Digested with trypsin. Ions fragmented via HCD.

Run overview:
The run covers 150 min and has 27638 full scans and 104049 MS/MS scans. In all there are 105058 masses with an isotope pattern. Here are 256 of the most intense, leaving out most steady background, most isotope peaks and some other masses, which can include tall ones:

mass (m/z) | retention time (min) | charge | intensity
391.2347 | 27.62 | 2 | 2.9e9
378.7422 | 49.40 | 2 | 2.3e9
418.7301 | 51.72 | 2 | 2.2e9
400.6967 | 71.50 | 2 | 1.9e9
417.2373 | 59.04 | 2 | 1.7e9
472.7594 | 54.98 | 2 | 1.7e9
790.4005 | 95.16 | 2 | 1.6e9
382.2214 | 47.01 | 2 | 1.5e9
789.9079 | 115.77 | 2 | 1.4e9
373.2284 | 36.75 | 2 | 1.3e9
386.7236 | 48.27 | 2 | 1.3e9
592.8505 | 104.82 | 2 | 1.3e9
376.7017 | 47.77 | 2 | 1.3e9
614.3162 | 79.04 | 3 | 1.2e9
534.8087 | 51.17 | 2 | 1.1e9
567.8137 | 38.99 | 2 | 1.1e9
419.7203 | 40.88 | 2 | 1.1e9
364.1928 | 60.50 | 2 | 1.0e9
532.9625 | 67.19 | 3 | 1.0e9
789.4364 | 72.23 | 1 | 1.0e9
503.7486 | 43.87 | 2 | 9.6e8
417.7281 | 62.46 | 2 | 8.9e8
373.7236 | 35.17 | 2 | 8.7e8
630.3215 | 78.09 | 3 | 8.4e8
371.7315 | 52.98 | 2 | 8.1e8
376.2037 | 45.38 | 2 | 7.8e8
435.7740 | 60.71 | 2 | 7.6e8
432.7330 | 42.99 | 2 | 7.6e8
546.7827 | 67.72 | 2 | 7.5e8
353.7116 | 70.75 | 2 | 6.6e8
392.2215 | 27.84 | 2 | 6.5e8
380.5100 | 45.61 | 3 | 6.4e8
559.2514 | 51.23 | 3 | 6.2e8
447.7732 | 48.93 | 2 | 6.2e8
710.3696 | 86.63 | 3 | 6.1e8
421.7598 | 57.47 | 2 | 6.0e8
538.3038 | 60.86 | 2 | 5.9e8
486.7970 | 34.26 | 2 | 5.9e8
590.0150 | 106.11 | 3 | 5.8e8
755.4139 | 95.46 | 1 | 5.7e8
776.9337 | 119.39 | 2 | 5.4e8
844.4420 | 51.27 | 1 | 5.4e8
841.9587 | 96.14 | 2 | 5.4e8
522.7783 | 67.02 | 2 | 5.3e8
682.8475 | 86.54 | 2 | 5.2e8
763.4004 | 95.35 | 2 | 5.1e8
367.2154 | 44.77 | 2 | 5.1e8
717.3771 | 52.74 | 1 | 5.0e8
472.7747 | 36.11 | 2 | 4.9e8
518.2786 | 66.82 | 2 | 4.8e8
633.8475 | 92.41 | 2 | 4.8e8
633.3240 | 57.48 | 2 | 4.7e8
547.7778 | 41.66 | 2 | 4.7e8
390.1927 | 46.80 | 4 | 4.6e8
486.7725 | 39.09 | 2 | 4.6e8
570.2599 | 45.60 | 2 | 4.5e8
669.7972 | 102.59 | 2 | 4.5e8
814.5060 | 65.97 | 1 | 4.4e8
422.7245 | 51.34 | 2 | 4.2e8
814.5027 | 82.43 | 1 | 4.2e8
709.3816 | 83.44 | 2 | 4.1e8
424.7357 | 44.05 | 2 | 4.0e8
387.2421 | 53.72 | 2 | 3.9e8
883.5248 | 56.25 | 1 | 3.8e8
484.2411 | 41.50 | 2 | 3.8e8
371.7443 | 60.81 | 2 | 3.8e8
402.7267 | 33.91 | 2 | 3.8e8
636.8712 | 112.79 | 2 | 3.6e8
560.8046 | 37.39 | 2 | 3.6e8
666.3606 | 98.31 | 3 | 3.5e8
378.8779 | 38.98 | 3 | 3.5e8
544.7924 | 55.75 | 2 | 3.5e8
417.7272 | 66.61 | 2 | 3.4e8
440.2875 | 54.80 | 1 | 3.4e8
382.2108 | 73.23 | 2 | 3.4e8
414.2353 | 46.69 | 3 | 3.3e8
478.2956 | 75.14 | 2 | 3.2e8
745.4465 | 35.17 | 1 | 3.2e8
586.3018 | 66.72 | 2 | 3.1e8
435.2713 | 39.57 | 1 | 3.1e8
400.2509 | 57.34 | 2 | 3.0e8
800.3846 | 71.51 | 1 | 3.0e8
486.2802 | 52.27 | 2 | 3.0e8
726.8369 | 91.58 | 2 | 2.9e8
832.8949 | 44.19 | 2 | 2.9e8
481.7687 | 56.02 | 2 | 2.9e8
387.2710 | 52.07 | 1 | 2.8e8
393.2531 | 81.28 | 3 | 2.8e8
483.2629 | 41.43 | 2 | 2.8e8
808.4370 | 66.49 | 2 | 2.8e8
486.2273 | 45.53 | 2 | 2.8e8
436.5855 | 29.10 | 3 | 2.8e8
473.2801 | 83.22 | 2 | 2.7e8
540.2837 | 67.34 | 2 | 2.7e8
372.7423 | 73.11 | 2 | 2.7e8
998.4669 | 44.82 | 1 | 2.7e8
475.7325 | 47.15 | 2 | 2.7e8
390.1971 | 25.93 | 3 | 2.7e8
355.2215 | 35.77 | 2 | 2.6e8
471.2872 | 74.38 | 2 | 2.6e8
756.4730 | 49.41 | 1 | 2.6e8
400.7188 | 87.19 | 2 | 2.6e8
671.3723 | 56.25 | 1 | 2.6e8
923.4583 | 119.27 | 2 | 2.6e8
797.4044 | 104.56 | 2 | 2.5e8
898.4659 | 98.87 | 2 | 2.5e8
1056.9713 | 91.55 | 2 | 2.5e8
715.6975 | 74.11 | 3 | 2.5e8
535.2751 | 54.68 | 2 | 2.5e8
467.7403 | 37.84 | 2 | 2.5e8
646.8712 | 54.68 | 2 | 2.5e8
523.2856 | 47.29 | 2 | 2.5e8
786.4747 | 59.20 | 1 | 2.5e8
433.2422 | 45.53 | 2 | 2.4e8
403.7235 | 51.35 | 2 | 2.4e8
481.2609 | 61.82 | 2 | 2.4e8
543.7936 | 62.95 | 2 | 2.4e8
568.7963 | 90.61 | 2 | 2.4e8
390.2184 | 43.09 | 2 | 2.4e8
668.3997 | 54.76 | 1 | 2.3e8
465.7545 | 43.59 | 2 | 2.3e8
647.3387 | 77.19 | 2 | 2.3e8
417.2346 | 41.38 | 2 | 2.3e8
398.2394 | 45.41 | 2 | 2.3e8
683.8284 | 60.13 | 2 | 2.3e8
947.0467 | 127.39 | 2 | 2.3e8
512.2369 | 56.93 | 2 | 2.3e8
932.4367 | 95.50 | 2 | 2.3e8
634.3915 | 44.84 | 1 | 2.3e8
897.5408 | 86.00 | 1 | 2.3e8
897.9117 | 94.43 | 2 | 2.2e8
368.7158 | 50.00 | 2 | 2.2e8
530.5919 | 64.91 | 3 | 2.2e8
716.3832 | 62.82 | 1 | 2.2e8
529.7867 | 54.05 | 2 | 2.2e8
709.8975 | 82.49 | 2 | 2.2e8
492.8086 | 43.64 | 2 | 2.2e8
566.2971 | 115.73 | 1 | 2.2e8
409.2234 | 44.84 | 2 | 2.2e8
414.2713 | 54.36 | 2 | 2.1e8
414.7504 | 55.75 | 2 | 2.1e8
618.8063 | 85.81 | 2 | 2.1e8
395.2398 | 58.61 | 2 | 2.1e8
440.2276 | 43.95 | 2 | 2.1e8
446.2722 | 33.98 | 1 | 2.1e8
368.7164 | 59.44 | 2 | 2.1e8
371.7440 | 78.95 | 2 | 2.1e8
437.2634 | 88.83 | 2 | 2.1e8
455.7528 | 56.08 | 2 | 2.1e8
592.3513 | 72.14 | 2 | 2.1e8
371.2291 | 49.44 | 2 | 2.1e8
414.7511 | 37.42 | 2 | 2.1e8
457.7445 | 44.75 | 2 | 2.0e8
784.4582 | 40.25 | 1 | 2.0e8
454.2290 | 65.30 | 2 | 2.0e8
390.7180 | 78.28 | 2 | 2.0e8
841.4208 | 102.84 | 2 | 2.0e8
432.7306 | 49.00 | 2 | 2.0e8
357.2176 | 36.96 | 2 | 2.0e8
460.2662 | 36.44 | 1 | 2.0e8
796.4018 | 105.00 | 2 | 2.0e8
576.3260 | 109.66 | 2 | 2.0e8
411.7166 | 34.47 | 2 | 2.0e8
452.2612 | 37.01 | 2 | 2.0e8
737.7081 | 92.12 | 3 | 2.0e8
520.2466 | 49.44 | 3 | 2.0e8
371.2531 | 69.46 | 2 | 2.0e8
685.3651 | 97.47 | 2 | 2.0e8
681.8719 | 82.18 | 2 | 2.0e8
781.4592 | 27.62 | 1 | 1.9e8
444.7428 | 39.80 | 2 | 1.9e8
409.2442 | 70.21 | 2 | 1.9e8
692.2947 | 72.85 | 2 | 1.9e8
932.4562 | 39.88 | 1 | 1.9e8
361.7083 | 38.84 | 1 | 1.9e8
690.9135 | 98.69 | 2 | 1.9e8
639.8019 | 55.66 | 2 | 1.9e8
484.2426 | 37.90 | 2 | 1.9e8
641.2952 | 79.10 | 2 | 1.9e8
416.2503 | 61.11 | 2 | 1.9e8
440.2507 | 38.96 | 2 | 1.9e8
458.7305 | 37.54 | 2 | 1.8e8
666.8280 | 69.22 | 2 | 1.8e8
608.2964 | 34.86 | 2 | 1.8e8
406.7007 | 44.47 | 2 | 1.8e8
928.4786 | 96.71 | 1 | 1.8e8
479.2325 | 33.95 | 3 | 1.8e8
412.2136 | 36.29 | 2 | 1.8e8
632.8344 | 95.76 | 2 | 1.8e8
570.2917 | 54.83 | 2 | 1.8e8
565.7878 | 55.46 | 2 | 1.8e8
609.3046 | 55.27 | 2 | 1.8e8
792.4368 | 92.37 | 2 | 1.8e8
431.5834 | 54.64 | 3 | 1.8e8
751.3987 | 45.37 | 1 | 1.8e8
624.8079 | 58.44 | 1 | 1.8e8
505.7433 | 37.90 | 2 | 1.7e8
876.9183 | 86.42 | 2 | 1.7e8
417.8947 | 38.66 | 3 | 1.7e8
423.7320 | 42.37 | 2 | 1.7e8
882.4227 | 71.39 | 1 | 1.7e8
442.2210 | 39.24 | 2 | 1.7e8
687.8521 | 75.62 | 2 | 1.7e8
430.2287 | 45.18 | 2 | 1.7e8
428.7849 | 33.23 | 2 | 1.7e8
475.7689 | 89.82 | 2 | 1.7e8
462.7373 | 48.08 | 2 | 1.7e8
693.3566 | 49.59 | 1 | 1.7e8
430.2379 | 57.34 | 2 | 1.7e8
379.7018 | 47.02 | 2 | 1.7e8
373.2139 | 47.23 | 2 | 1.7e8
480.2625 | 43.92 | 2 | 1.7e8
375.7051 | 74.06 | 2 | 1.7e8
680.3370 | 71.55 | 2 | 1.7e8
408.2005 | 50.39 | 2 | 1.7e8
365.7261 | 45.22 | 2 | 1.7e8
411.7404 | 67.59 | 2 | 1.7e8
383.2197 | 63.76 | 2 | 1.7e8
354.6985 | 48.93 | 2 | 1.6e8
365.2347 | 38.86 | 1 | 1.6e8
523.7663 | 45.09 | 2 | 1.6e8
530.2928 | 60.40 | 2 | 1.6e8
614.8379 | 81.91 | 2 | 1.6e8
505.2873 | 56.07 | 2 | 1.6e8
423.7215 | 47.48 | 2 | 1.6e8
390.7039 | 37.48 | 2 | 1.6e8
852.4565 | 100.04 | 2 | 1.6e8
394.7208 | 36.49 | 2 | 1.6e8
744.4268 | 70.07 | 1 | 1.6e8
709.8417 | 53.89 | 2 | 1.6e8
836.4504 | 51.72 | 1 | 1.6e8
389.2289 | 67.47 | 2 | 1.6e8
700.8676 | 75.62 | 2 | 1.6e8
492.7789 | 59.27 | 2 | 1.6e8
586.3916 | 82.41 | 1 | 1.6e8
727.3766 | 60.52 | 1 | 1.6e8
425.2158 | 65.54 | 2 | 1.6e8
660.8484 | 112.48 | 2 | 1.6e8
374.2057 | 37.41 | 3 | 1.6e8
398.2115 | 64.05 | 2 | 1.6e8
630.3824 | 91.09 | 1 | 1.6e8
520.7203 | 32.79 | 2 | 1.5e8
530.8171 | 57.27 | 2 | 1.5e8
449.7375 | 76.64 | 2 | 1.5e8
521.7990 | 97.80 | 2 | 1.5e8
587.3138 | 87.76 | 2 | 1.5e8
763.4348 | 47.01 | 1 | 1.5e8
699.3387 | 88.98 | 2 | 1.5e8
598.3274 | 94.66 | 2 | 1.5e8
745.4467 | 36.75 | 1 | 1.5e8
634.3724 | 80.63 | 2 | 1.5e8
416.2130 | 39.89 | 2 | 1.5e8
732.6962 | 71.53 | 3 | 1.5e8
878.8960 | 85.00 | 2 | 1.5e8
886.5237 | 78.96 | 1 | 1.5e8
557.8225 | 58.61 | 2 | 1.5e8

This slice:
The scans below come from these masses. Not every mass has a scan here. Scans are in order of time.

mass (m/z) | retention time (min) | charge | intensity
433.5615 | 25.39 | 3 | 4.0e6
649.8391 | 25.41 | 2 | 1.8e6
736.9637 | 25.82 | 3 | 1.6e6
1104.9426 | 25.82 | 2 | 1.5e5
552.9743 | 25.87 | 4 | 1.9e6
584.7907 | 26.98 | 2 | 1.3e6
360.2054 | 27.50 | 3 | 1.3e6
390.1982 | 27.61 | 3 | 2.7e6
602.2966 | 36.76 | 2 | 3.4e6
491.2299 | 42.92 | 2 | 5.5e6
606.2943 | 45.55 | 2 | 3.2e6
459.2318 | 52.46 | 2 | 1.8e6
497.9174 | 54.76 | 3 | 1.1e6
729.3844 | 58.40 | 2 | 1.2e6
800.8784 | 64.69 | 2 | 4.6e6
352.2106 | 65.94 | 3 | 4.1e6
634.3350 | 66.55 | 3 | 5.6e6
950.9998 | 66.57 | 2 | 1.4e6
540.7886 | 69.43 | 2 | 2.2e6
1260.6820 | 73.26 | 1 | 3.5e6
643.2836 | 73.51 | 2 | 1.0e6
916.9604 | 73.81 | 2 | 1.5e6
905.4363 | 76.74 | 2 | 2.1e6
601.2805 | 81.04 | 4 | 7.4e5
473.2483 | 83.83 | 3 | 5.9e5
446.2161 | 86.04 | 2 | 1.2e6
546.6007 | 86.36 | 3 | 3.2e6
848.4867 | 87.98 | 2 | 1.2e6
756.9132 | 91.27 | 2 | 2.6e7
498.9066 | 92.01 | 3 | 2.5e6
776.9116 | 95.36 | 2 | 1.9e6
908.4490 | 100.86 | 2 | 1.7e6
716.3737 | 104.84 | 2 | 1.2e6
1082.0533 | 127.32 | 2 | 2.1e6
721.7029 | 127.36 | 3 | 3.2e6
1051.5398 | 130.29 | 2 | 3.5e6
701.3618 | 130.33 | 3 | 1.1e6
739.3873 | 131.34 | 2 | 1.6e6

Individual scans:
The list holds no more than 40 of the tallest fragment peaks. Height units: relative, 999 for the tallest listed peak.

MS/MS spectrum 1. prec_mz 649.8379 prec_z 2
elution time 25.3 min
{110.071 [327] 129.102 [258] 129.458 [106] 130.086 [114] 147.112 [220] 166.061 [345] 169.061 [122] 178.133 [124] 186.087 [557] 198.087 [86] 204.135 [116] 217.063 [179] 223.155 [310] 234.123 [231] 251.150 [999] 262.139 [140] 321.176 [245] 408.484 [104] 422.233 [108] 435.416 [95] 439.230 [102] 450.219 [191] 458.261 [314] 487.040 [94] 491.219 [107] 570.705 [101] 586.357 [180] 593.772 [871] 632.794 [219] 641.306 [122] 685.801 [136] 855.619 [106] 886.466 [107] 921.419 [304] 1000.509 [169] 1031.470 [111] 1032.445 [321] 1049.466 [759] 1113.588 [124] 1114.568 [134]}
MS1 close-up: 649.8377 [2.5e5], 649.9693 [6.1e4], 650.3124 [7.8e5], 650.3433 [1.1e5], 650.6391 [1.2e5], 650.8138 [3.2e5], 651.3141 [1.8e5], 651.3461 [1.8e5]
Peak assignments:
- 147.112: y1
- 262.139: y2
- 458.261: y4
- 586.357: y5
- 886.466: y8
- 1000.509: y9
- 1113.588: y10
- 186.087: b2
- 129.102: y1-H2O
- 130.086: y1-NH3
- 169.061: b2-NH3
Leading candidate: GQLNDGQKPVDK
Match confidence: 0.99

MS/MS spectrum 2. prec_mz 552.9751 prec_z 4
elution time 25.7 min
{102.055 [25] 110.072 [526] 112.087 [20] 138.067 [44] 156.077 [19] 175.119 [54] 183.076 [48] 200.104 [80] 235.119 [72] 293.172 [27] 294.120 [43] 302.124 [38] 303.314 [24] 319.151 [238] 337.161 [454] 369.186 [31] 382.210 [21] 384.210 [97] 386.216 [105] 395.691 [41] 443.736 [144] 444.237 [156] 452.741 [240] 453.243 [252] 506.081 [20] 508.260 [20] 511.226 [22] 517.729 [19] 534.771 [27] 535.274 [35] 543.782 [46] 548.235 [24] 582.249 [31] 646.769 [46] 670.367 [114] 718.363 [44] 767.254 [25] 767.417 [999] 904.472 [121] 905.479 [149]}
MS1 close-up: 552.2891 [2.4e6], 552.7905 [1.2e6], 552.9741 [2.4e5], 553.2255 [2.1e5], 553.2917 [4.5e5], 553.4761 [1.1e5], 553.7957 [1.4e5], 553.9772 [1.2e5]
Peak assignments:
- 175.119: y1
- 235.119: y5+++
- 395.691: y6++
- 517.729: y8++
- 582.249: y9++
- 646.769: y10++
- 102.055: a1
- 112.087: imm. R-NH3
Leading candidate: EGDNDEEKEEEDSEENRR
Match confidence: 0.90
Probable second peptide in the scan: AQHPGNIPNR [z=2] - b2 200.104, b3 337.161, y3 386.216, b7 718.363, y7 767.417, y8 904.472

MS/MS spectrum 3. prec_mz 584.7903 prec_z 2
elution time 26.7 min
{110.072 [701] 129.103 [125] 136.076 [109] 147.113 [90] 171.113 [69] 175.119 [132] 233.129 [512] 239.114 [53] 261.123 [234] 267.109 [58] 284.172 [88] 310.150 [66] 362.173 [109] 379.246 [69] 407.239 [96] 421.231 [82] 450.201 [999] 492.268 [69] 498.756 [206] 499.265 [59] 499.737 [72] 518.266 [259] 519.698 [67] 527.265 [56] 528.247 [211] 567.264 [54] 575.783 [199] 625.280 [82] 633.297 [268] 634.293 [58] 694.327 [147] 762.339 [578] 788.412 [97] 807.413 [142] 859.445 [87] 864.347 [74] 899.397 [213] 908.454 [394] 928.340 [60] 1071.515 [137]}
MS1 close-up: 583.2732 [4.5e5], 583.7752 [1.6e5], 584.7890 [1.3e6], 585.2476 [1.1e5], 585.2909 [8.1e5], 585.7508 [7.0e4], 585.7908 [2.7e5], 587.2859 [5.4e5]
Peak assignments:
- 147.113: y1
- 284.172: y2
- 421.231: y3
- 492.268: y4
- 694.327: y6
- 807.413: y7
- 908.454: y8
- 1071.515: y9
- 261.123: b2
- 362.173: b3
- 129.103: y1-H2O
- 233.129: a2
- 575.783: prec-H2O++
- 110.072: imm. H
- 136.076: imm. Y
Leading candidate: PYTLSDAHHK
Match confidence: 0.99
Probable second peptide in the scan: LGVHEDTQNR [z=2] - b2 171.113, y1 175.119, b4 407.239, y4 518.266, y5 633.297, y6 762.339, y7 899.397

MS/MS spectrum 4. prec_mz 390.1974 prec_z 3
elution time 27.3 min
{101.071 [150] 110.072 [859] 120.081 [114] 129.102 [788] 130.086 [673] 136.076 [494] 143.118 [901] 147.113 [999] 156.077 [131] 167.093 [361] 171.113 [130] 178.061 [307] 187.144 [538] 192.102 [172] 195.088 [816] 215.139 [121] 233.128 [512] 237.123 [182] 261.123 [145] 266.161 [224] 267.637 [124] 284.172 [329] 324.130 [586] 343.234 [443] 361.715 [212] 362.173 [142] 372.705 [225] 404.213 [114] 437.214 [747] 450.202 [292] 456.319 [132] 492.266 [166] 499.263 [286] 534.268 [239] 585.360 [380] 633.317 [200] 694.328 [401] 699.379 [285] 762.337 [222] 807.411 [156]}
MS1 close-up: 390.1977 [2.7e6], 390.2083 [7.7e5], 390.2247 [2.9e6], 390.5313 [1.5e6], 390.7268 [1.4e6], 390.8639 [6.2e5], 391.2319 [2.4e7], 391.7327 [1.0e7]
Same neutral mass as scan 3, in a different charge state. The peaks in common include scan 3's b2, b3, y1, y2, y4, y6 and y7.
Peak assignments:
- 147.113: y1
- 284.172: y2
- 492.266: y4
- 694.328: y6
- 807.411: y7
- 404.213: y7++
- 261.123: b2
- 362.173: b3
- 129.102: y1-H2O
- 130.086: y1-NH3
- 266.161: y2-H2O
- 233.128: a2
- 324.130: internal DAH
- 110.072: imm. H
- 136.076: imm. Y
Leading candidate: PYTLSDAHHK
Match confidence: 0.99

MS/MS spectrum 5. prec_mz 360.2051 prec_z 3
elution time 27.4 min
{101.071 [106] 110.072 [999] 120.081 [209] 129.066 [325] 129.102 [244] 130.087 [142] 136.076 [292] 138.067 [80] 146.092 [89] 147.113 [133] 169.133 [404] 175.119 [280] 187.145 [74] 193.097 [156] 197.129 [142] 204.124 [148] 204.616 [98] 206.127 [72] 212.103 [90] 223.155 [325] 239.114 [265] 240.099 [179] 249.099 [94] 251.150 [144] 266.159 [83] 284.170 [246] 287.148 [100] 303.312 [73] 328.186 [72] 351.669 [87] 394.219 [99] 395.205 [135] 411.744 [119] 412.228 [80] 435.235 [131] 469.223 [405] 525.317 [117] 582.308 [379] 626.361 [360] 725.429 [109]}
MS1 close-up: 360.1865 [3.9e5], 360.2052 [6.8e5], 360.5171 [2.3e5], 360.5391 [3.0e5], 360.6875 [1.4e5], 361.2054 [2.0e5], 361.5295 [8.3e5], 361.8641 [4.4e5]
Peak assignments:
- 147.113: y1
- 284.170: y2
- 412.228: y3
- 525.317: y4
- 626.361: y5
- 725.429: y6
- 411.744: y7++
- 129.102: y1-H2O
- 130.087: y1-NH3
- 266.159: y2-H2O
- 394.219: y3-H2O
- 395.205: y3-NH3
- 239.114: b2-H2O
- 240.099: b2-NH3
- 435.235: b4-H2O
- 101.071: a1
- 169.133: internal PV-CO
- 197.129: internal PV
- 110.072: imm. H
Leading candidate: QQPVTLQHK
Match confidence: 0.99

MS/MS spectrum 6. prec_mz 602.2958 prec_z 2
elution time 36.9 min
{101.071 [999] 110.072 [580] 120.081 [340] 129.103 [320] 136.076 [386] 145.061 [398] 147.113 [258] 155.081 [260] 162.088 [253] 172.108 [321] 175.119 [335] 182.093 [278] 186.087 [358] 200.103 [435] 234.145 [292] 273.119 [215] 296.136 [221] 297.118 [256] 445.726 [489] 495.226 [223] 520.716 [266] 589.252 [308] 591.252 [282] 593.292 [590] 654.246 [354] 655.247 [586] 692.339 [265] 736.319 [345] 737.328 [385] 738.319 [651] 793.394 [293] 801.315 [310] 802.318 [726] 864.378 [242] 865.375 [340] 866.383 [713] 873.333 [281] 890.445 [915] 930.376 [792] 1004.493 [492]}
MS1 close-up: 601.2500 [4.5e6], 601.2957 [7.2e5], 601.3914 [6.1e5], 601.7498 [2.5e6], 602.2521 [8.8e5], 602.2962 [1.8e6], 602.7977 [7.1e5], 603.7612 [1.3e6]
Peak assignments:
- 147.113: y1
- 234.145: y2
- 692.339: y6
- 793.394: y7
- 890.445: y8
- 445.726: y8++
- 1004.493: y9
- 200.103: b2
- 129.103: y1-H2O
- 182.093: b2-H2O
- 296.136: b3-H2O
- 297.118: b3-NH3
- 101.071: a1
- 172.108: a2
- 593.292: prec-H2O++
Leading candidate: QANPTEESISK
Match confidence: 0.99

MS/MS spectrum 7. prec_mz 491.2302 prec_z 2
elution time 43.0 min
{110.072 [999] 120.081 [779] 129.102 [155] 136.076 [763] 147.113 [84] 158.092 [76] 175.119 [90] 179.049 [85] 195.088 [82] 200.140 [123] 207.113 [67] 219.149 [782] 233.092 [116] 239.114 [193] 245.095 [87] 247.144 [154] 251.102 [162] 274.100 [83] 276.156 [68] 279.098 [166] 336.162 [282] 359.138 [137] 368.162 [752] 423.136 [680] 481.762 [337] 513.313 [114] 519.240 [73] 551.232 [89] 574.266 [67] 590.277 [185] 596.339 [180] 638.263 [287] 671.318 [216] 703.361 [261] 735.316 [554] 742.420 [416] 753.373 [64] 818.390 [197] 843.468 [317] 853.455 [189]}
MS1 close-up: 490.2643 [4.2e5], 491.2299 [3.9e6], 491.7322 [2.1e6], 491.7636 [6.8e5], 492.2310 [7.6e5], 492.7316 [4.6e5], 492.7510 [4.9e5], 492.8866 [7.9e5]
Peak assignments:
- 147.113: y1
- 276.156: y2
- 519.240: y4
- 590.277: y5
- 703.361: y6
- 818.390: y7
- 279.098: b2
- 129.102: y1-H2O
- 251.102: a2
- 136.076: imm. Y
Leading candidate: YDLANEEK
Match confidence: 0.99

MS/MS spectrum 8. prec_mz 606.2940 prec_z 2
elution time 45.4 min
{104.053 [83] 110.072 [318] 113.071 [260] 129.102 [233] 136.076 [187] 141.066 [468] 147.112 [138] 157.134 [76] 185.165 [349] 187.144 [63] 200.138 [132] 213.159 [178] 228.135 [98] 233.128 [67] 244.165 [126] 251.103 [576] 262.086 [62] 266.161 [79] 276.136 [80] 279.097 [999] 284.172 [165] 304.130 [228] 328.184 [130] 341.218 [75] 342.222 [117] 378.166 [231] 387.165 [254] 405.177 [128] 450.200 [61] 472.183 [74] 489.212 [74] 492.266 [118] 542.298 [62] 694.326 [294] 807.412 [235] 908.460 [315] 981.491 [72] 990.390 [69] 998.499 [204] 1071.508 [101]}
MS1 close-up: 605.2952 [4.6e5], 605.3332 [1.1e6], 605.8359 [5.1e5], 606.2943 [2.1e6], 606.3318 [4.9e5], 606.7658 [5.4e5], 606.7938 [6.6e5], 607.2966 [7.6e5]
Against scan 4, this peptide measures about 43.00 Da heavier. The peaks in common include scan 4's y1, y2, y4, y6 and y7. Moved by the same mass: scan 4's b2 to 304.130, b3 to 405.177.
Peak assignments:
- 147.112: y1
- 284.172: y2
- 492.266: y4
- 694.326: y6
- 807.412: y7
- 908.460: y8
- 1071.508: y9
- 141.066: b1
- 304.130: b2
- 405.177: b3
- 129.102: y1-H2O
- 266.161: y2-H2O
- 387.165: b3-H2O
- 113.071: a1
- 276.136: a2
- 110.072: imm. H
- 136.076: imm. Y
Leading candidate: (+43.01)-PYTLSDAHHK
Match confidence: 0.80

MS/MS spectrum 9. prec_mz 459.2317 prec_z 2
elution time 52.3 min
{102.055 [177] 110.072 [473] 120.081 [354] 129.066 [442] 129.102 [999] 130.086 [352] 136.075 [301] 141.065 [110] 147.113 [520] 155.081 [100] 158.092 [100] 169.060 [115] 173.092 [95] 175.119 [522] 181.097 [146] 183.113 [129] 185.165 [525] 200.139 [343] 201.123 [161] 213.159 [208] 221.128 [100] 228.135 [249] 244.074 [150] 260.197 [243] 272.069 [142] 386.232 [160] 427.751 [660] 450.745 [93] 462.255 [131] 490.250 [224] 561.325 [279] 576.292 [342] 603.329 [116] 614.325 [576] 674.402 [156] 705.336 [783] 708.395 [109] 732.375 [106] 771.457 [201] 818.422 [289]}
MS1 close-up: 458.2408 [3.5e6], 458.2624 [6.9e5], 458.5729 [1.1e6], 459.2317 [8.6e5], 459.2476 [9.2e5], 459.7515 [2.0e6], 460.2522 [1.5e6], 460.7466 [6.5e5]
Peak assignments:
- 147.113: y1
- 260.197: y2
- 490.250: y4
- 603.329: y5
- 732.375: y6
- 129.102: y1-H2O
- 130.086: y1-NH3
- 169.060: b2-NH3
- 158.092: a2
- 102.055: imm. E
Leading candidate: ANELDDLK
Match confidence: 0.99

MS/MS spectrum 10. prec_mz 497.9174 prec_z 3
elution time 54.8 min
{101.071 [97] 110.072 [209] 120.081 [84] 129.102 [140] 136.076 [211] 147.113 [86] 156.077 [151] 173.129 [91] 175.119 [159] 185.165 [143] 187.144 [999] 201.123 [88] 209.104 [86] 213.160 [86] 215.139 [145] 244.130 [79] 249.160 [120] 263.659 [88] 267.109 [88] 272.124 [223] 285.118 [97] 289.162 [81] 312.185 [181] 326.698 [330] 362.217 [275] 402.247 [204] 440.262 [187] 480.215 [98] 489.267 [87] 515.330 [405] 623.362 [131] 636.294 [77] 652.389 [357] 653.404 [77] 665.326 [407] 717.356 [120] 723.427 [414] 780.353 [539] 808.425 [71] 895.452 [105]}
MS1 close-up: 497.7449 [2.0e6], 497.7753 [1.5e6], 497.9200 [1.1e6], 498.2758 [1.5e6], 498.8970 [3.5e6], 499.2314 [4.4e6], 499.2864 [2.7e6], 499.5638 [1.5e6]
Peak assignments:
- 175.119: y1
- 263.659: y4++
- 623.362: y5
- 312.185: y5++
- 110.072: imm. H
- 120.081: imm. F
Leading candidate: GGAGNIFHDPHLTR
Match confidence: 0.60

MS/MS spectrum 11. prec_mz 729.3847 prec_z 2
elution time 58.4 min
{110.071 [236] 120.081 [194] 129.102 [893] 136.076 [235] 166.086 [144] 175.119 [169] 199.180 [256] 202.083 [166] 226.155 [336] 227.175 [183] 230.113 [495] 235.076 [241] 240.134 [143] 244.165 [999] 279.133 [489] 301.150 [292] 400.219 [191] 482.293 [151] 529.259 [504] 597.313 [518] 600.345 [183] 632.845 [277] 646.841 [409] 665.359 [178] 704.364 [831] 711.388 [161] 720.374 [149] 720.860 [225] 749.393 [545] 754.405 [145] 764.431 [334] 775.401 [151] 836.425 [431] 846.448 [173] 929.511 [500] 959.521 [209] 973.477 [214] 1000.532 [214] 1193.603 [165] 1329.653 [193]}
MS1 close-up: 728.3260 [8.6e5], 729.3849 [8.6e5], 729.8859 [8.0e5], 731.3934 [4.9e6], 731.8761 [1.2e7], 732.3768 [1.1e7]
Peak assignments:
- 166.086: y1
- 704.364: y7
- 929.511: y9
- 1000.532: y10
- 1329.653: y13
- 529.259: b5
- 754.405: b7
- 1193.603: b12
- 597.313: b12++
- 646.841: b13++
- 240.134: b2-H2O
- 720.374: prec-H2O++
- 720.860: prec-NH3++
- 120.081: imm. F
Leading candidate: KEEAAPKPPSSAVF
Match confidence: 0.90

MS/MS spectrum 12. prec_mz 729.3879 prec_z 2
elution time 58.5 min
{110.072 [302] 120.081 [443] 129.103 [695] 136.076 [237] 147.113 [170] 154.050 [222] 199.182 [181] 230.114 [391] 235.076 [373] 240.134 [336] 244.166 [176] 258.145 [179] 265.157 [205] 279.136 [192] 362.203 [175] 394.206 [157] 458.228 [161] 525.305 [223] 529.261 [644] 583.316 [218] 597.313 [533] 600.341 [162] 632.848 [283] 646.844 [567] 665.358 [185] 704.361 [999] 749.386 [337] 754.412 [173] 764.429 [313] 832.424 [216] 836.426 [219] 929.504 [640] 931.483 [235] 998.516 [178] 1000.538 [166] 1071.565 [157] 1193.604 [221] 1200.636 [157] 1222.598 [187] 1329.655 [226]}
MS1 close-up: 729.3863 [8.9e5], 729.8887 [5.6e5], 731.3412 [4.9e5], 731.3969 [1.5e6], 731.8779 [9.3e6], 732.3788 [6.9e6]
Same precursor as scan 11 and at about the same time. Shared peaks include that scan's b7, b12, b12++, b13++, y7, y9, y10 and y13.
Peak assignments:
- 265.157: y2
- 704.361: y7
- 929.504: y9
- 1000.538: y10
- 1071.565: y11
- 1200.636: y12
- 1329.655: y13
- 258.145: b2
- 458.228: b4
- 529.261: b5
- 754.412: b7
- 1193.604: b12
- 597.313: b12++
- 646.844: b13++
- 240.134: b2-H2O
- 931.483: b9-NH3
- 120.081: imm. F
Leading candidate: KEEAAPKPPSSAVF
Match confidence: 0.99

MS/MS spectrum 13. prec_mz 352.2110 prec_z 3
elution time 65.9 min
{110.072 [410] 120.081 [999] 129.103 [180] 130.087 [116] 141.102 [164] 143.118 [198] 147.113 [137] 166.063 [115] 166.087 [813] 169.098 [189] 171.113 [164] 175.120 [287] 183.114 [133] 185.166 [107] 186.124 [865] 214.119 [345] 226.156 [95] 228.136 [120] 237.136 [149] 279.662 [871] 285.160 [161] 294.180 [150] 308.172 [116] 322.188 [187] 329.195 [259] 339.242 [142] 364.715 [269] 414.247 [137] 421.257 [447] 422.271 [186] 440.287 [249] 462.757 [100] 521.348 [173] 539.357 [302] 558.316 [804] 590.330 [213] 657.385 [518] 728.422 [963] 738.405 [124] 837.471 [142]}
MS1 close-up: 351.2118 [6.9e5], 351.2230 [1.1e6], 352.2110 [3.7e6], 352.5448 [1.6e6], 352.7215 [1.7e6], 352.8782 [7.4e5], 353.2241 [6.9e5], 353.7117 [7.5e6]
Peak assignments:
- 175.120: y1
- 322.188: y2
- 421.257: y3
- 558.316: y4
- 279.662: y4++
- 657.385: y5
- 329.195: y5++
- 728.422: y6
- 364.715: y6++
- 414.247: y7++
- 228.136: b2
- 462.757: y8-NH3++
- 143.118: internal VA-CO
- 171.113: internal VA
- 186.124: internal NV-CO
- 214.119: internal NV
- 237.136: internal VH
- 308.172: internal AVH
- 110.072: imm. H
- 120.081: imm. F
Leading candidate: INVAVHVFR
Match confidence: 0.99

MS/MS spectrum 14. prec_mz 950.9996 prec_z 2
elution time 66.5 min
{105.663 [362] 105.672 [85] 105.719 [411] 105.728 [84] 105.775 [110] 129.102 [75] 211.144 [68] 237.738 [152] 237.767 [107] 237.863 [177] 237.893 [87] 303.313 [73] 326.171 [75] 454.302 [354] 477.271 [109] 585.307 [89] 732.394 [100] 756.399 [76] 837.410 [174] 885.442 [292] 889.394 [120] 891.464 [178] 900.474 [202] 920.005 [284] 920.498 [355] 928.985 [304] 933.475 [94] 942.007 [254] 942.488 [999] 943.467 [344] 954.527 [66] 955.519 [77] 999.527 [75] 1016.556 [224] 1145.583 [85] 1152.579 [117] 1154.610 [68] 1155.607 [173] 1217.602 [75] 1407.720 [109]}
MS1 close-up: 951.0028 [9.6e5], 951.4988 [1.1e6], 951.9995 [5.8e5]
Peak assignments:
- 477.271: y4
- 732.394: y7
- 1016.556: y9
- 1145.583: y10
- 756.399: b7
- 885.442: b8
- 585.307: b10++
- 891.464: b16++
- 999.527: y9-NH3
- 1152.579: b10-NH3
- 1407.720: b13-NH3
- 942.007: prec-H2O++
- 942.488: prec-NH3++
Leading candidate: RGQVVSEEQRPGTPLFT
Match confidence: 0.80

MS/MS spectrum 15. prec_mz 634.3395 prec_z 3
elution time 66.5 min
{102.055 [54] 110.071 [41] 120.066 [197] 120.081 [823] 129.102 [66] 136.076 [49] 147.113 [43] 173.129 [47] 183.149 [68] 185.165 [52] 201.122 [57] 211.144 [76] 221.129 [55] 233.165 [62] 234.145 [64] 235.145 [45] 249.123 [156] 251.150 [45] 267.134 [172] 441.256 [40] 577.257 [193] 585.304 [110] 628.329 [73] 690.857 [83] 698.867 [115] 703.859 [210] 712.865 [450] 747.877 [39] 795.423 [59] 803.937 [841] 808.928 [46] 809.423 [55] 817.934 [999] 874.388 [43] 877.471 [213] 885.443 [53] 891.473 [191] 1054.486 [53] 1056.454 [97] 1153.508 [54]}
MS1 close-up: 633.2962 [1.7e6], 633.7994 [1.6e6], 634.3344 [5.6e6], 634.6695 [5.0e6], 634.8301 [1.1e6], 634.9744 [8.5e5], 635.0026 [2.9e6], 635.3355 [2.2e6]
Peak assignments:
- 120.066: y1
- 267.134: y2
- 441.256: b4
- 221.129: b4++
- 885.443: b8
- 585.304: b10++
- 712.865: b13++
- 817.934: b15++
- 891.473: b16++
- 102.055: y1-H2O
- 249.123: y2-H2O
- 703.859: b13-H2O++
- 808.928: b15-H2O++
- 809.423: b15-NH3++
- 628.329: prec-H2O+++
- 183.149: internal PL-CO
- 211.144: internal PL
- 120.081: imm. F
Leading candidate: RGQVVSEEQRPGTPLFT
Match confidence: 0.85

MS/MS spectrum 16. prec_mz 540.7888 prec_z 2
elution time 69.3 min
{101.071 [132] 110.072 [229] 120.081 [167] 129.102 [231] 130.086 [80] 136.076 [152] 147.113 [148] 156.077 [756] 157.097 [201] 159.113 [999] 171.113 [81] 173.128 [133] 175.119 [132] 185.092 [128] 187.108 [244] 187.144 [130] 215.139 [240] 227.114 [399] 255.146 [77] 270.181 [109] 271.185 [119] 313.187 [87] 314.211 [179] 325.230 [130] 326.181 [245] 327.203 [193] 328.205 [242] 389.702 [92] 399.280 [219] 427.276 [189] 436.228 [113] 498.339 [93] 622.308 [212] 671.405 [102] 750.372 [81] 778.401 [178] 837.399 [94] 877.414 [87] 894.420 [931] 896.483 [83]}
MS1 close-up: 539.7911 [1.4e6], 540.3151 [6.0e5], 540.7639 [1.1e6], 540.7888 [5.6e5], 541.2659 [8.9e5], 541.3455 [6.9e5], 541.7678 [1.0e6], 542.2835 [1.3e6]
Peak assignments:
- 156.077: y1
- 255.146: y2
- 896.483: y8
- 185.092: b2
- 157.097: a2
- 101.071: imm. Q
- 110.072: imm. H
Leading candidate: SPSALELQVH
Match confidence: 0.45

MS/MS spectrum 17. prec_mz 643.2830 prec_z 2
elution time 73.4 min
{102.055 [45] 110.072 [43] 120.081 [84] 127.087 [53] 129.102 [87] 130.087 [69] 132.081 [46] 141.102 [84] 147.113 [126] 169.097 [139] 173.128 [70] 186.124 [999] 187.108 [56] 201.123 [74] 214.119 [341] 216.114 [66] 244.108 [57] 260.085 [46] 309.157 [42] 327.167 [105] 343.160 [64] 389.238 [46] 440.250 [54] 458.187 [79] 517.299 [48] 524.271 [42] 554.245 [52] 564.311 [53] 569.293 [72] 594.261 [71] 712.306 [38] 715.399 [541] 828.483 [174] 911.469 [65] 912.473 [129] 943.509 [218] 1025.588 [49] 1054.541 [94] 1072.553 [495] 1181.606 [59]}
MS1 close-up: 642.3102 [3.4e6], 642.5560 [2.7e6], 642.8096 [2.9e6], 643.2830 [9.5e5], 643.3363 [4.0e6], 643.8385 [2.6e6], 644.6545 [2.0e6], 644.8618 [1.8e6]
Peak assignments:
- 244.108: b2
- 554.245: b6-H2O
- 216.114: a2
- 102.055: imm. E
- 110.072: imm. H
- 120.081: imm. F
Leading candidate: GWGEAAHQPADF
Match confidence: 0.20
Other possibilities: DLFNEDFEEK [0.05]

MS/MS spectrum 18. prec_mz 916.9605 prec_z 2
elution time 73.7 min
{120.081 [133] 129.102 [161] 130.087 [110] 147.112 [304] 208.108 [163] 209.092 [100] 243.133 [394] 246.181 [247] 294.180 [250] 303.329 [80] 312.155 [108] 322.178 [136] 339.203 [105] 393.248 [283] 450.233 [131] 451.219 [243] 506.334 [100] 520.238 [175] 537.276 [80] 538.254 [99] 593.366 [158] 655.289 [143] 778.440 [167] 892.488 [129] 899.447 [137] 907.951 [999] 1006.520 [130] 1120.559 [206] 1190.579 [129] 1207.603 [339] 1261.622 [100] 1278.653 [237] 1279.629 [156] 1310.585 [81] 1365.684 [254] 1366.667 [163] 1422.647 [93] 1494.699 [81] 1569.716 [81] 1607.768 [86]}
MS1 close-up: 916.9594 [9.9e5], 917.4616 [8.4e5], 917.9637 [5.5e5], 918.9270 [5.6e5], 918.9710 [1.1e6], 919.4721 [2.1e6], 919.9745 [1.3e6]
Peak assignments:
- 147.112: y1
- 246.181: y2
- 393.248: y3
- 506.334: y4
- 593.366: y5
- 778.440: y7
- 892.488: y8
- 1006.520: y9
- 1120.559: y10
- 1207.603: y11
- 1278.653: y12
- 1365.684: y13
- 1494.699: y14
- 339.203: b3
- 129.102: y1-H2O
- 130.087: y1-NH3
- 1190.579: y11-NH3
- 1261.622: y12-NH3
- 208.108: b2-H2O
- 209.092: b2-NH3
- 322.178: b3-NH3
- 450.233: b4-H2O
- 451.219: b4-NH3
- 537.276: b5-H2O
- 538.254: b5-NH3
- 1422.647: b14-H2O
- 1569.716: b15-H2O
- 907.951: prec-H2O++
- 243.133: internal LE
- 120.081: imm. F
Leading candidate: QPLESASNNNGQSLFVK
Match confidence: 0.99

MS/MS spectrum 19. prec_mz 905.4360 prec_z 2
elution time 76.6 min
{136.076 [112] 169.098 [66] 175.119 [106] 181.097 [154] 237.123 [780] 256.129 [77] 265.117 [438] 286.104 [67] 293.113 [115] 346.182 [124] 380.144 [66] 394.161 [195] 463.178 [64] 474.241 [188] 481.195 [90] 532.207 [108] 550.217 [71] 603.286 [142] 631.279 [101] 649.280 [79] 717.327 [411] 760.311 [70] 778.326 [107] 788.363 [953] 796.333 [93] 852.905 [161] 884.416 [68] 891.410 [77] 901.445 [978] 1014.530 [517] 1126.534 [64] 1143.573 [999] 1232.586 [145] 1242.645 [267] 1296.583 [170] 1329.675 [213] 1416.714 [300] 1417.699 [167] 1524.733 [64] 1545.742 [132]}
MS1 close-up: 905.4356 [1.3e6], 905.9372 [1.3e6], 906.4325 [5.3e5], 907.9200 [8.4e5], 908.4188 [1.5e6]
Peak assignments:
- 175.119: y1
- 346.182: y3
- 474.241: y4
- 603.286: y5
- 717.327: y6
- 788.363: y7
- 901.445: y8
- 1014.530: y9
- 1143.573: y10
- 1242.645: y11
- 1329.675: y12
- 1416.714: y13
- 1545.742: y14
- 265.117: b2
- 394.161: b3
- 481.195: b4
- 796.333: b7
- 884.416: y8-NH3
- 1126.534: y10-NH3
- 463.178: b4-H2O
- 550.217: b5-H2O
- 649.280: b6-H2O
- 778.326: b7-H2O
- 891.410: b8-H2O
- 237.123: a2
- 293.113: internal YE
- 380.144: internal YES
- 136.076: imm. Y
Leading candidate: TYESSVEIIANEQGNR
Match confidence: 0.99

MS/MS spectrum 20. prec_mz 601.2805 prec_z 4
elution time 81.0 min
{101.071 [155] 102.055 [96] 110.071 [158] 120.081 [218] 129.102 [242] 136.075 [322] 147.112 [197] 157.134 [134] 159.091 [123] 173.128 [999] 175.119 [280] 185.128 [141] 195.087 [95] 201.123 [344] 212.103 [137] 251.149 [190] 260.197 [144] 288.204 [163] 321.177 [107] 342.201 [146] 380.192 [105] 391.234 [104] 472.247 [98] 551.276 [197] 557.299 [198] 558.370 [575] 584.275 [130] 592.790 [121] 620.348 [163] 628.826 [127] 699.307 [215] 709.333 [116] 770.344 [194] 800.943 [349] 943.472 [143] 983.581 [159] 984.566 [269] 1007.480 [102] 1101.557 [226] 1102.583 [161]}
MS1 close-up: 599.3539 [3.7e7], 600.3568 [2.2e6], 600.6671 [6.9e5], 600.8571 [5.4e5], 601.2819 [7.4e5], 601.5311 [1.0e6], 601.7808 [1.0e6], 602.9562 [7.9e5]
Peak assignments:
- 147.112: y1
- 391.234: y3
- 943.472: y8
- 472.247: y8++
- 1101.557: y10
- 551.276: y10++
- 709.333: y13++
- 251.149: b2
- 380.192: b3
- 584.275: b5
- 699.307: b6
- 770.344: b7
- 129.102: y1-H2O
- 102.055: imm. E
- 110.071: imm. H
- 120.081: imm. F
Leading candidate: IHEFGDATNGC(+57.02)VSAGPHFNPFK
Match confidence: 0.90

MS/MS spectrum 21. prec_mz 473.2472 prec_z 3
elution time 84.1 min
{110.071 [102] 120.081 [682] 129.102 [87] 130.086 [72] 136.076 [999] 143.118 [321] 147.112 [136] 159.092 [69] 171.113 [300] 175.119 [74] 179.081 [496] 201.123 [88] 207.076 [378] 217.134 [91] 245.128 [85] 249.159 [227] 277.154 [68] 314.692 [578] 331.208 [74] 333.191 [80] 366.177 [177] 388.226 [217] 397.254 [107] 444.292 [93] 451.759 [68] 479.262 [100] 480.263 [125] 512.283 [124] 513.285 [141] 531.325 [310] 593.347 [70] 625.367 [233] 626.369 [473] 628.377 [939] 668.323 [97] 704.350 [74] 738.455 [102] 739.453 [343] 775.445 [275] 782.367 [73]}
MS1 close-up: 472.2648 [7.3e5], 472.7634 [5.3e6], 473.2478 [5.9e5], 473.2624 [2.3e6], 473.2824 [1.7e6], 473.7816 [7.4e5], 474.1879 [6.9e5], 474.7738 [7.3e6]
Peak assignments:
- 175.119: y1
- 704.350: y6
- 451.759: y8++
- 245.128: y2-NH3
Leading candidate: ASTQQVVDDVLSR
Match confidence: 0.65
Other possibilities: VALNNNSPDIMTK as its M+1 isotope [0.10]

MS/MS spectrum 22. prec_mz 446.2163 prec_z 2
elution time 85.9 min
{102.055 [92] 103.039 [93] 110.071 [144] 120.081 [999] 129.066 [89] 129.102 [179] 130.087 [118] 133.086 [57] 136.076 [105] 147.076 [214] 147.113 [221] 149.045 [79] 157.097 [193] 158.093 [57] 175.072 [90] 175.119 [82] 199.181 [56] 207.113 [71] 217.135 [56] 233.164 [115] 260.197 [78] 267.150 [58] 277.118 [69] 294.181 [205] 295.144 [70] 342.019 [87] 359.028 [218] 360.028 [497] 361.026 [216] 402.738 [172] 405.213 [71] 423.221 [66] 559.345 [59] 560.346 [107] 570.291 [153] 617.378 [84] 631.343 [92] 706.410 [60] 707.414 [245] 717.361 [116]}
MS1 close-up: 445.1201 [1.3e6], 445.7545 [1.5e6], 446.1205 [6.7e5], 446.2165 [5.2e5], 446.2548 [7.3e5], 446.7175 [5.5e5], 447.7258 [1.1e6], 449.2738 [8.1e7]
Peak assignments:
- 147.113: y1
- 294.181: y2
- 423.221: y3
- 570.291: y4
- 717.361: y5
- 175.072: b2
- 129.102: y1-H2O
- 130.087: y1-NH3
- 405.213: y3-H2O
- 147.076: a2
- 102.055: imm. E
- 120.081: imm. F
Leading candidate: SSFFEFK
Match confidence: 0.99

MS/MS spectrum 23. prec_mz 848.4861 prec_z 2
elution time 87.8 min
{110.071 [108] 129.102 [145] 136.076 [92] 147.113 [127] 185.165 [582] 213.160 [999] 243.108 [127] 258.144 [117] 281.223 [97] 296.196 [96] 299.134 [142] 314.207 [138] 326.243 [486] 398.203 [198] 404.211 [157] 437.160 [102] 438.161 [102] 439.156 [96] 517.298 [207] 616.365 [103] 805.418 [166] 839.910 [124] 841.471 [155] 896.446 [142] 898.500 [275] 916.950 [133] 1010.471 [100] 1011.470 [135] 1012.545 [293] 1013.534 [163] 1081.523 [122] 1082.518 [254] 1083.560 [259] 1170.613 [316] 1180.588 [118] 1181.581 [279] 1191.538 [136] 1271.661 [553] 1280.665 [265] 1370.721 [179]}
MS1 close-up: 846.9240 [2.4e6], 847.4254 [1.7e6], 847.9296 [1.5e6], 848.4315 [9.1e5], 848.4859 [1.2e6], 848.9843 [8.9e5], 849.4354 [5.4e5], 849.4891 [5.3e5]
Peak assignments:
- 147.113: y1
- 404.211: y3
- 517.298: y4
- 616.365: y5
- 841.471: y7
- 898.500: y8
- 1012.545: y9
- 1083.560: y10
- 1170.613: y11
- 1271.661: y12
- 1370.721: y13
- 213.160: b2
- 326.243: b3
- 129.102: y1-H2O
- 258.144: y2-H2O
- 185.165: a2
- 243.108: internal ANG
- 296.196: internal IVT-H2O
- 314.207: internal IVT
Leading candidate: LVIVTSANGPQVLQEK
Match confidence: 0.99

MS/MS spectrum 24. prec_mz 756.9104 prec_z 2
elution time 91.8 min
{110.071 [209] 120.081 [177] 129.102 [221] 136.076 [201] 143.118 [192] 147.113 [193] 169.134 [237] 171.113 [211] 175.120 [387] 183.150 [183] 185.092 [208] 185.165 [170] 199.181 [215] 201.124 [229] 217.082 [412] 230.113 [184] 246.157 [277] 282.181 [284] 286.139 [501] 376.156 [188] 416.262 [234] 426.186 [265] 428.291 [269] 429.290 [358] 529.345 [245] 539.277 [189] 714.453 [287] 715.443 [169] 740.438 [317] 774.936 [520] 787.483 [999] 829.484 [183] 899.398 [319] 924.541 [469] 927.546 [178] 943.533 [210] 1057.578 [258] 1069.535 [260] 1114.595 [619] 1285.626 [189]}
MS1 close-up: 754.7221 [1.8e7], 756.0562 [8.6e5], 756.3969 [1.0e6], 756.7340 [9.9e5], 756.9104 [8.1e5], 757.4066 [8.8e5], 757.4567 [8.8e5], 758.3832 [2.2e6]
Peak assignments: no ion series assigned
Leading candidate: none found

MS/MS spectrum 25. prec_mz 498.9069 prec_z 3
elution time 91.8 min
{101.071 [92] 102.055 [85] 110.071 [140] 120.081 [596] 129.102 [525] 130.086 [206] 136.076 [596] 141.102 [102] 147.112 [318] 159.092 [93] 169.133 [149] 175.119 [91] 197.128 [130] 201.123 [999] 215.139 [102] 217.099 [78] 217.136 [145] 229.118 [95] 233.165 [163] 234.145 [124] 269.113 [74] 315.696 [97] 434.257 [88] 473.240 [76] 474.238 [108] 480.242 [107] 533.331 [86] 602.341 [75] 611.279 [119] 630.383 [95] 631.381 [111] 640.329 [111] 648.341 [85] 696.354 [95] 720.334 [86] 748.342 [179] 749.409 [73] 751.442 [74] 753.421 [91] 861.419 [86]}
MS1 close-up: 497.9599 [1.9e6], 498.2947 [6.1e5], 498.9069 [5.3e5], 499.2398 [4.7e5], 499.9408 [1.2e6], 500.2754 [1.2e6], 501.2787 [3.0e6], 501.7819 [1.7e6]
Peak assignments:
- 147.112: y1
- 480.242: y4
- 611.279: y5
- 748.342: y6
- 861.419: y7
- 229.118: b2
- 129.102: y1-H2O
- 130.086: y1-NH3
- 201.123: a2
- 101.071: imm. Q
- 102.055: imm. E
- 110.071: imm. H
- 120.081: imm. F
- 136.076: imm. Y
Leading candidate: DIYNQLHMFGEK
Match confidence: 0.99

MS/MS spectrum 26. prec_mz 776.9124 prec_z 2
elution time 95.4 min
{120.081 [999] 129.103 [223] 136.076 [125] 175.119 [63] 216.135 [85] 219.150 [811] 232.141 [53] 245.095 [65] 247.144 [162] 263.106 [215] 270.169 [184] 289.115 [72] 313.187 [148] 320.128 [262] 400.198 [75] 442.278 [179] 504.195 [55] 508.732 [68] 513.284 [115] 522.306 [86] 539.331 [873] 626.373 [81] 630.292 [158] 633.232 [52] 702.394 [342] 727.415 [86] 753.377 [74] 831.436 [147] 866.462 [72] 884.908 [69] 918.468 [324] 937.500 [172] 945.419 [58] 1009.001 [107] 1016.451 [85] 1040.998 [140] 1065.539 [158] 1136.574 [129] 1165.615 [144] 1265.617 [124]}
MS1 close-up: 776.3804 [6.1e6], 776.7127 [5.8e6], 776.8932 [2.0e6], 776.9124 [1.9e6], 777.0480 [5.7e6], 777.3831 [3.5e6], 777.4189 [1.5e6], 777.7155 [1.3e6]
Peak assignments:
- 263.106: y2
- 320.128: y3
- 630.292: y7
- 400.198: b3
- 513.284: b4
- 727.415: b6
- 245.095: y2-H2O
- 136.076: imm. Y
Leading candidate: YVHLITPVPGGVGPM(+15.99)
Match confidence: 0.98

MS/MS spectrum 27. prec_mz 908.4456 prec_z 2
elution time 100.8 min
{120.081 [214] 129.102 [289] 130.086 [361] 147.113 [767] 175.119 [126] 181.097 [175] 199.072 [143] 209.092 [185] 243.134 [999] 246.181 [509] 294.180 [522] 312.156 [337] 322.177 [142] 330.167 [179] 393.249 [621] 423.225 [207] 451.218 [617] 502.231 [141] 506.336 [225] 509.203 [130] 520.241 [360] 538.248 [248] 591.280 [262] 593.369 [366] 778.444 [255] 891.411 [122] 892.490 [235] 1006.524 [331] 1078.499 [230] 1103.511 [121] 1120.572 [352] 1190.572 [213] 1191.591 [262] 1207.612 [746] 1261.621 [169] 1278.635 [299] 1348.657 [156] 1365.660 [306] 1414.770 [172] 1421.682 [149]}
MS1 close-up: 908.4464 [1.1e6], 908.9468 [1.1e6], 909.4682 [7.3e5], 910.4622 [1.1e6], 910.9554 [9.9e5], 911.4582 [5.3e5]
Against scan 18, the neutral mass is about 17.03 Da lighter. The peaks in common include scan 18's y5, y7, y8, y9, y10, y11, y12 and y13. Shifted by that mass: scan 18's b3 to 322.177.
Peak assignments:
- 147.113: y1
- 246.181: y2
- 393.249: y3
- 506.336: y4
- 593.369: y5
- 778.444: y7
- 892.490: y8
- 1006.524: y9
- 1120.572: y10
- 1207.612: y11
- 1278.635: y12
- 1365.660: y13
- 209.092: b2
- 322.177: b3
- 451.218: b4
- 538.248: b5
- 129.102: y1-H2O
- 130.086: y1-NH3
- 1190.572: y11-NH3
- 1261.621: y12-NH3
- 1348.657: y13-NH3
- 520.241: b5-H2O
- 591.280: b6-H2O
- 181.097: a2
- 294.180: a3
- 423.225: a4
- 243.134: internal LE
- 312.156: internal LES-H2O
- 330.167: internal LES
- 120.081: imm. F
Leading candidate: (-17.03)-QPLESASNNNGQSLFVK
Match confidence: 0.99

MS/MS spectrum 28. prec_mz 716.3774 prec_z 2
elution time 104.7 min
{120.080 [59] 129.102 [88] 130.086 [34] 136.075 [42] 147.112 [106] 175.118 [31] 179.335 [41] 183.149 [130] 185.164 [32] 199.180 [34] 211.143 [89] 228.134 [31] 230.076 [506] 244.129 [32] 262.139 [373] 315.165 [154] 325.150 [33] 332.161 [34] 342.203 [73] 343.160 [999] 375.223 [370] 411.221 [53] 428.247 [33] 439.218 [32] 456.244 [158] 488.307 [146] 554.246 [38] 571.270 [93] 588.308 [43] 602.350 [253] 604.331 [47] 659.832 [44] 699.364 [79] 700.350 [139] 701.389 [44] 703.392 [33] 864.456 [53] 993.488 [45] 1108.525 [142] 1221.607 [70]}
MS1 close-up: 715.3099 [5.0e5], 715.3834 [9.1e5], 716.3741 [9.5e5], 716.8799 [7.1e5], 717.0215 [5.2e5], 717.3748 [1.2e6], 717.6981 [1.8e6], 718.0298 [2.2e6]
Peak assignments:
- 175.118: y1
- 588.308: y5
- 701.389: y6
- 864.456: y7
- 993.488: y8
- 1108.525: y9
- 1221.607: y10
- 659.832: y11++
- 211.143: b2
- 183.149: a2
- 136.075: imm. Y
Leading candidate: LPIDEYINLEGR
Match confidence: 0.99
Probable second peptide in the scan: IVENAGVFVVNPSNVEAVASK [z=3] - y1 147.112, b3 342.203, b4 456.244, y6 604.331, y7 703.392

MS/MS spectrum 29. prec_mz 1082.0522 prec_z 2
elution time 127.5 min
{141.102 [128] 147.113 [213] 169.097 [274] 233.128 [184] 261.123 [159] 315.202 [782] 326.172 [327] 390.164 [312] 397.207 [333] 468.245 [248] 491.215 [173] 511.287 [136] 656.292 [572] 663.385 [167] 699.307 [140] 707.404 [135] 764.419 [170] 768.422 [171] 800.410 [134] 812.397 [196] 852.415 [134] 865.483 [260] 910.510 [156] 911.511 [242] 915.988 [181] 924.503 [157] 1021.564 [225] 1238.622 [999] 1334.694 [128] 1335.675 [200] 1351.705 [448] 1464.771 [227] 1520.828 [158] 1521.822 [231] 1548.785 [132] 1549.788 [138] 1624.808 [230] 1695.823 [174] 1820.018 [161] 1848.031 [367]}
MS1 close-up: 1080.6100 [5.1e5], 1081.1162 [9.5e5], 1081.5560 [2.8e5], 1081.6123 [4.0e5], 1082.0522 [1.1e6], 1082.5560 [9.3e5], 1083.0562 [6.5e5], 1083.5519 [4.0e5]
Peak assignments:
- 147.113: y1
- 663.385: y7
- 764.419: y8
- 865.483: y9
- 1021.564: y11
- 511.287: y11++
- 1238.622: y13
- 1351.705: y14
- 1464.771: y15
- 1624.808: y16
- 1695.823: y17
- 169.097: b2
- 397.207: b4
- 468.245: b5
- 699.307: b7
- 812.397: b8
- 1334.694: y14-NH3
- 141.102: a2
- 326.172: internal PLD
Leading candidate: APLDAAC(+57.02)LLGC(+57.02)GVTTGFGAALK
Match confidence: 0.99

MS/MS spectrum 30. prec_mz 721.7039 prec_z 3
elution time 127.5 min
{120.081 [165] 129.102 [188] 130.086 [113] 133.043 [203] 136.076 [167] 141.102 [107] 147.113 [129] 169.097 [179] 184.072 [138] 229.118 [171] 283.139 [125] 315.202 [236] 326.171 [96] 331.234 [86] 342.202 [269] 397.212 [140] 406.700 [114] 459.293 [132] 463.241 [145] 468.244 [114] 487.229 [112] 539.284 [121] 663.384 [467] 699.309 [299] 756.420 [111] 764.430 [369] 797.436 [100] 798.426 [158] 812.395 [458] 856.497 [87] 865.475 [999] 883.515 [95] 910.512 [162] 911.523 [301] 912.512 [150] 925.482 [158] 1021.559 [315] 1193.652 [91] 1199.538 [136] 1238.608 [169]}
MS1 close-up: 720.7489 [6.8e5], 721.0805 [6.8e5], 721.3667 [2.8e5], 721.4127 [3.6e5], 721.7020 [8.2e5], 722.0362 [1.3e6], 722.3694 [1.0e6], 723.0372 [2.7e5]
The same neutral mass as scan 29, at another charge and at about the same time. Shared peaks include that scan's b7, b8, y1, y7, y8, y9, y11 and y13.
Peak assignments:
- 147.113: y1
- 331.234: y3
- 459.293: y5
- 663.384: y7
- 764.430: y8
- 865.475: y9
- 1021.559: y11
- 1238.608: y13
- 169.097: b2
- 397.212: b4
- 468.244: b5
- 539.284: b6
- 699.309: b7
- 812.395: b8
- 925.482: b9
- 1199.538: b12
- 129.102: y1-H2O
- 130.086: y1-NH3
- 141.102: a2
- 229.118: internal LD
- 326.171: internal PLD
- 120.081: imm. F
- 133.043: imm. C(cam)
Leading candidate: APLDAAC(+57.02)LLGC(+57.02)GVTTGFGAALK
Match confidence: 0.99

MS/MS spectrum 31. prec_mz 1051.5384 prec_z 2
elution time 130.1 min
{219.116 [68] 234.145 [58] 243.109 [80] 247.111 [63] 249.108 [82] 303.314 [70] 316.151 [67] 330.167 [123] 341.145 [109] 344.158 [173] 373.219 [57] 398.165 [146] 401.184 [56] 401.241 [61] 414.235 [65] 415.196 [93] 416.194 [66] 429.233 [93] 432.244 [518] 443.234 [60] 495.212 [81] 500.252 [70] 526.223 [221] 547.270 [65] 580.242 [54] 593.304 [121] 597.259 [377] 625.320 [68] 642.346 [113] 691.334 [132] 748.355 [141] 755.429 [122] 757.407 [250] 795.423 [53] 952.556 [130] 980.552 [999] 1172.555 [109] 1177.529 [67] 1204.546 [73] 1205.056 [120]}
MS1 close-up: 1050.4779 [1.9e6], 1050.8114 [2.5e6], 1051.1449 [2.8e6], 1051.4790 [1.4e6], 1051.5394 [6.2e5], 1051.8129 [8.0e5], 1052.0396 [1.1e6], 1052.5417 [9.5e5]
Peak assignments:
- 249.108: y2
- 495.212: y4
- 691.334: y6
- 748.355: y7
- 330.167: b3
- 429.233: b4
- 642.346: b6
- 755.429: b7
- 625.320: b6-NH3
- 795.423: b8-NH3
- 401.241: a4
Leading candidate: ITDVVNIGIGGSDLGPVM(+15.99)VTE
Match confidence: 0.90

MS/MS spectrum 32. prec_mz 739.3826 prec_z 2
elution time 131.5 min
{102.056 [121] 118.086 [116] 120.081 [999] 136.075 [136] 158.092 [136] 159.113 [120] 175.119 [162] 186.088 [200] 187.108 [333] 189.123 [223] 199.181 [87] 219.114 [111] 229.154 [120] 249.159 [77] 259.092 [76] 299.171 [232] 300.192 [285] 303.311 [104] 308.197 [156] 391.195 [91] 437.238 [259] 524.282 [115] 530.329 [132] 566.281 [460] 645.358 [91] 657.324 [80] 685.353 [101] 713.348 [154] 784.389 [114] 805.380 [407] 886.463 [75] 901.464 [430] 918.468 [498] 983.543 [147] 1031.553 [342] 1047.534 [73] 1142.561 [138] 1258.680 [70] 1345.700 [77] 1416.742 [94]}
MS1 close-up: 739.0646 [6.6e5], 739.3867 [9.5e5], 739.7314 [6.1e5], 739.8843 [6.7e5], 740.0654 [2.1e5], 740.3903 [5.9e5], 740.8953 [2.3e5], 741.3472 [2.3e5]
Peak assignments:
- 118.086: y1
- 189.123: y2
- 901.464: y8
- 187.108: b2
- 300.192: b3
- 1142.561: b10
- 657.324: b6-NH3
- 159.113: a2
- 308.197: internal PPI
- 391.195: internal LYN
- 437.238: internal PPIE
- 566.281: internal PPIEE
- 713.348: internal PPIEEF
- 102.056: imm. E
- 120.081: imm. F
- 136.075: imm. Y
Leading candidate: SVLYNPPIEEFAV
Match confidence: 0.99

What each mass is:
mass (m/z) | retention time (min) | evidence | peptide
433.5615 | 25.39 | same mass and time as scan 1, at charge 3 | GQLNDGQKPVDK
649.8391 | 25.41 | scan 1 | GQLNDGQKPVDK
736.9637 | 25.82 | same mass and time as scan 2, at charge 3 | EGDNDEEKEEEDSEENRR
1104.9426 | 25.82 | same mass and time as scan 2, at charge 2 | EGDNDEEKEEEDSEENRR
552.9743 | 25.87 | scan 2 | EGDNDEEKEEEDSEENRR
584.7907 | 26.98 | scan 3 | PYTLSDAHHK
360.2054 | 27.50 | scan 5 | QQPVTLQHK
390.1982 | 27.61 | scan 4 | PYTLSDAHHK
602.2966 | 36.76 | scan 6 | QANPTEESISK
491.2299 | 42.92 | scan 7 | YDLANEEK
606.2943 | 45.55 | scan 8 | (+43.01)-PYTLSDAHHK (uncertain)
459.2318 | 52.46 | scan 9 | ANELDDLK
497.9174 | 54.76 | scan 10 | GGAGNIFHDPHLTR (uncertain)
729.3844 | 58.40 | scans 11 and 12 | KEEAAPKPPSSAVF
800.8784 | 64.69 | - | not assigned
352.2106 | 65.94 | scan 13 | INVAVHVFR
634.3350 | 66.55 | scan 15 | RGQVVSEEQRPGTPLFT
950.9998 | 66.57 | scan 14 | RGQVVSEEQRPGTPLFT (uncertain)
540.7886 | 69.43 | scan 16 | SPSALELQVH (only a guess)
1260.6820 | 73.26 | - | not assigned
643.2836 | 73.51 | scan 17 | GWGEAAHQPADF (only a guess)
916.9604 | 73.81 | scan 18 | QPLESASNNNGQSLFVK
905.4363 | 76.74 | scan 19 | TYESSVEIIANEQGNR
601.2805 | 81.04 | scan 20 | IHEFGDATNGC(+57.02)VSAGPHFNPFK
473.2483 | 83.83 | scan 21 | ASTQQVVDDVLSR (uncertain)
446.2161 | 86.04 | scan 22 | SSFFEFK
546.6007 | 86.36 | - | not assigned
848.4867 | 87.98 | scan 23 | LVIVTSANGPQVLQEK
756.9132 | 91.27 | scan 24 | not assigned
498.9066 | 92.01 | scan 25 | DIYNQLHMFGEK
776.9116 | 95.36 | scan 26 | YVHLITPVPGGVGPM(+15.99)
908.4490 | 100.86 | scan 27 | (-17.03)-QPLESASNNNGQSLFVK
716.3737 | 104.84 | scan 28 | LPIDEYINLEGR
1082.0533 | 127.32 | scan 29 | APLDAAC(+57.02)LLGC(+57.02)GVTTGFGAALK
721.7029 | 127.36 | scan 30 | APLDAAC(+57.02)LLGC(+57.02)GVTTGFGAALK
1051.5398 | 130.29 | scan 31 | ITDVVNIGIGGSDLGPVM(+15.99)VTE
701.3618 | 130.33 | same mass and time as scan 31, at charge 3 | ITDVVNIGIGGSDLGPVM(+15.99)VTE
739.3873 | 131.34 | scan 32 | SVLYNPPIEEFAV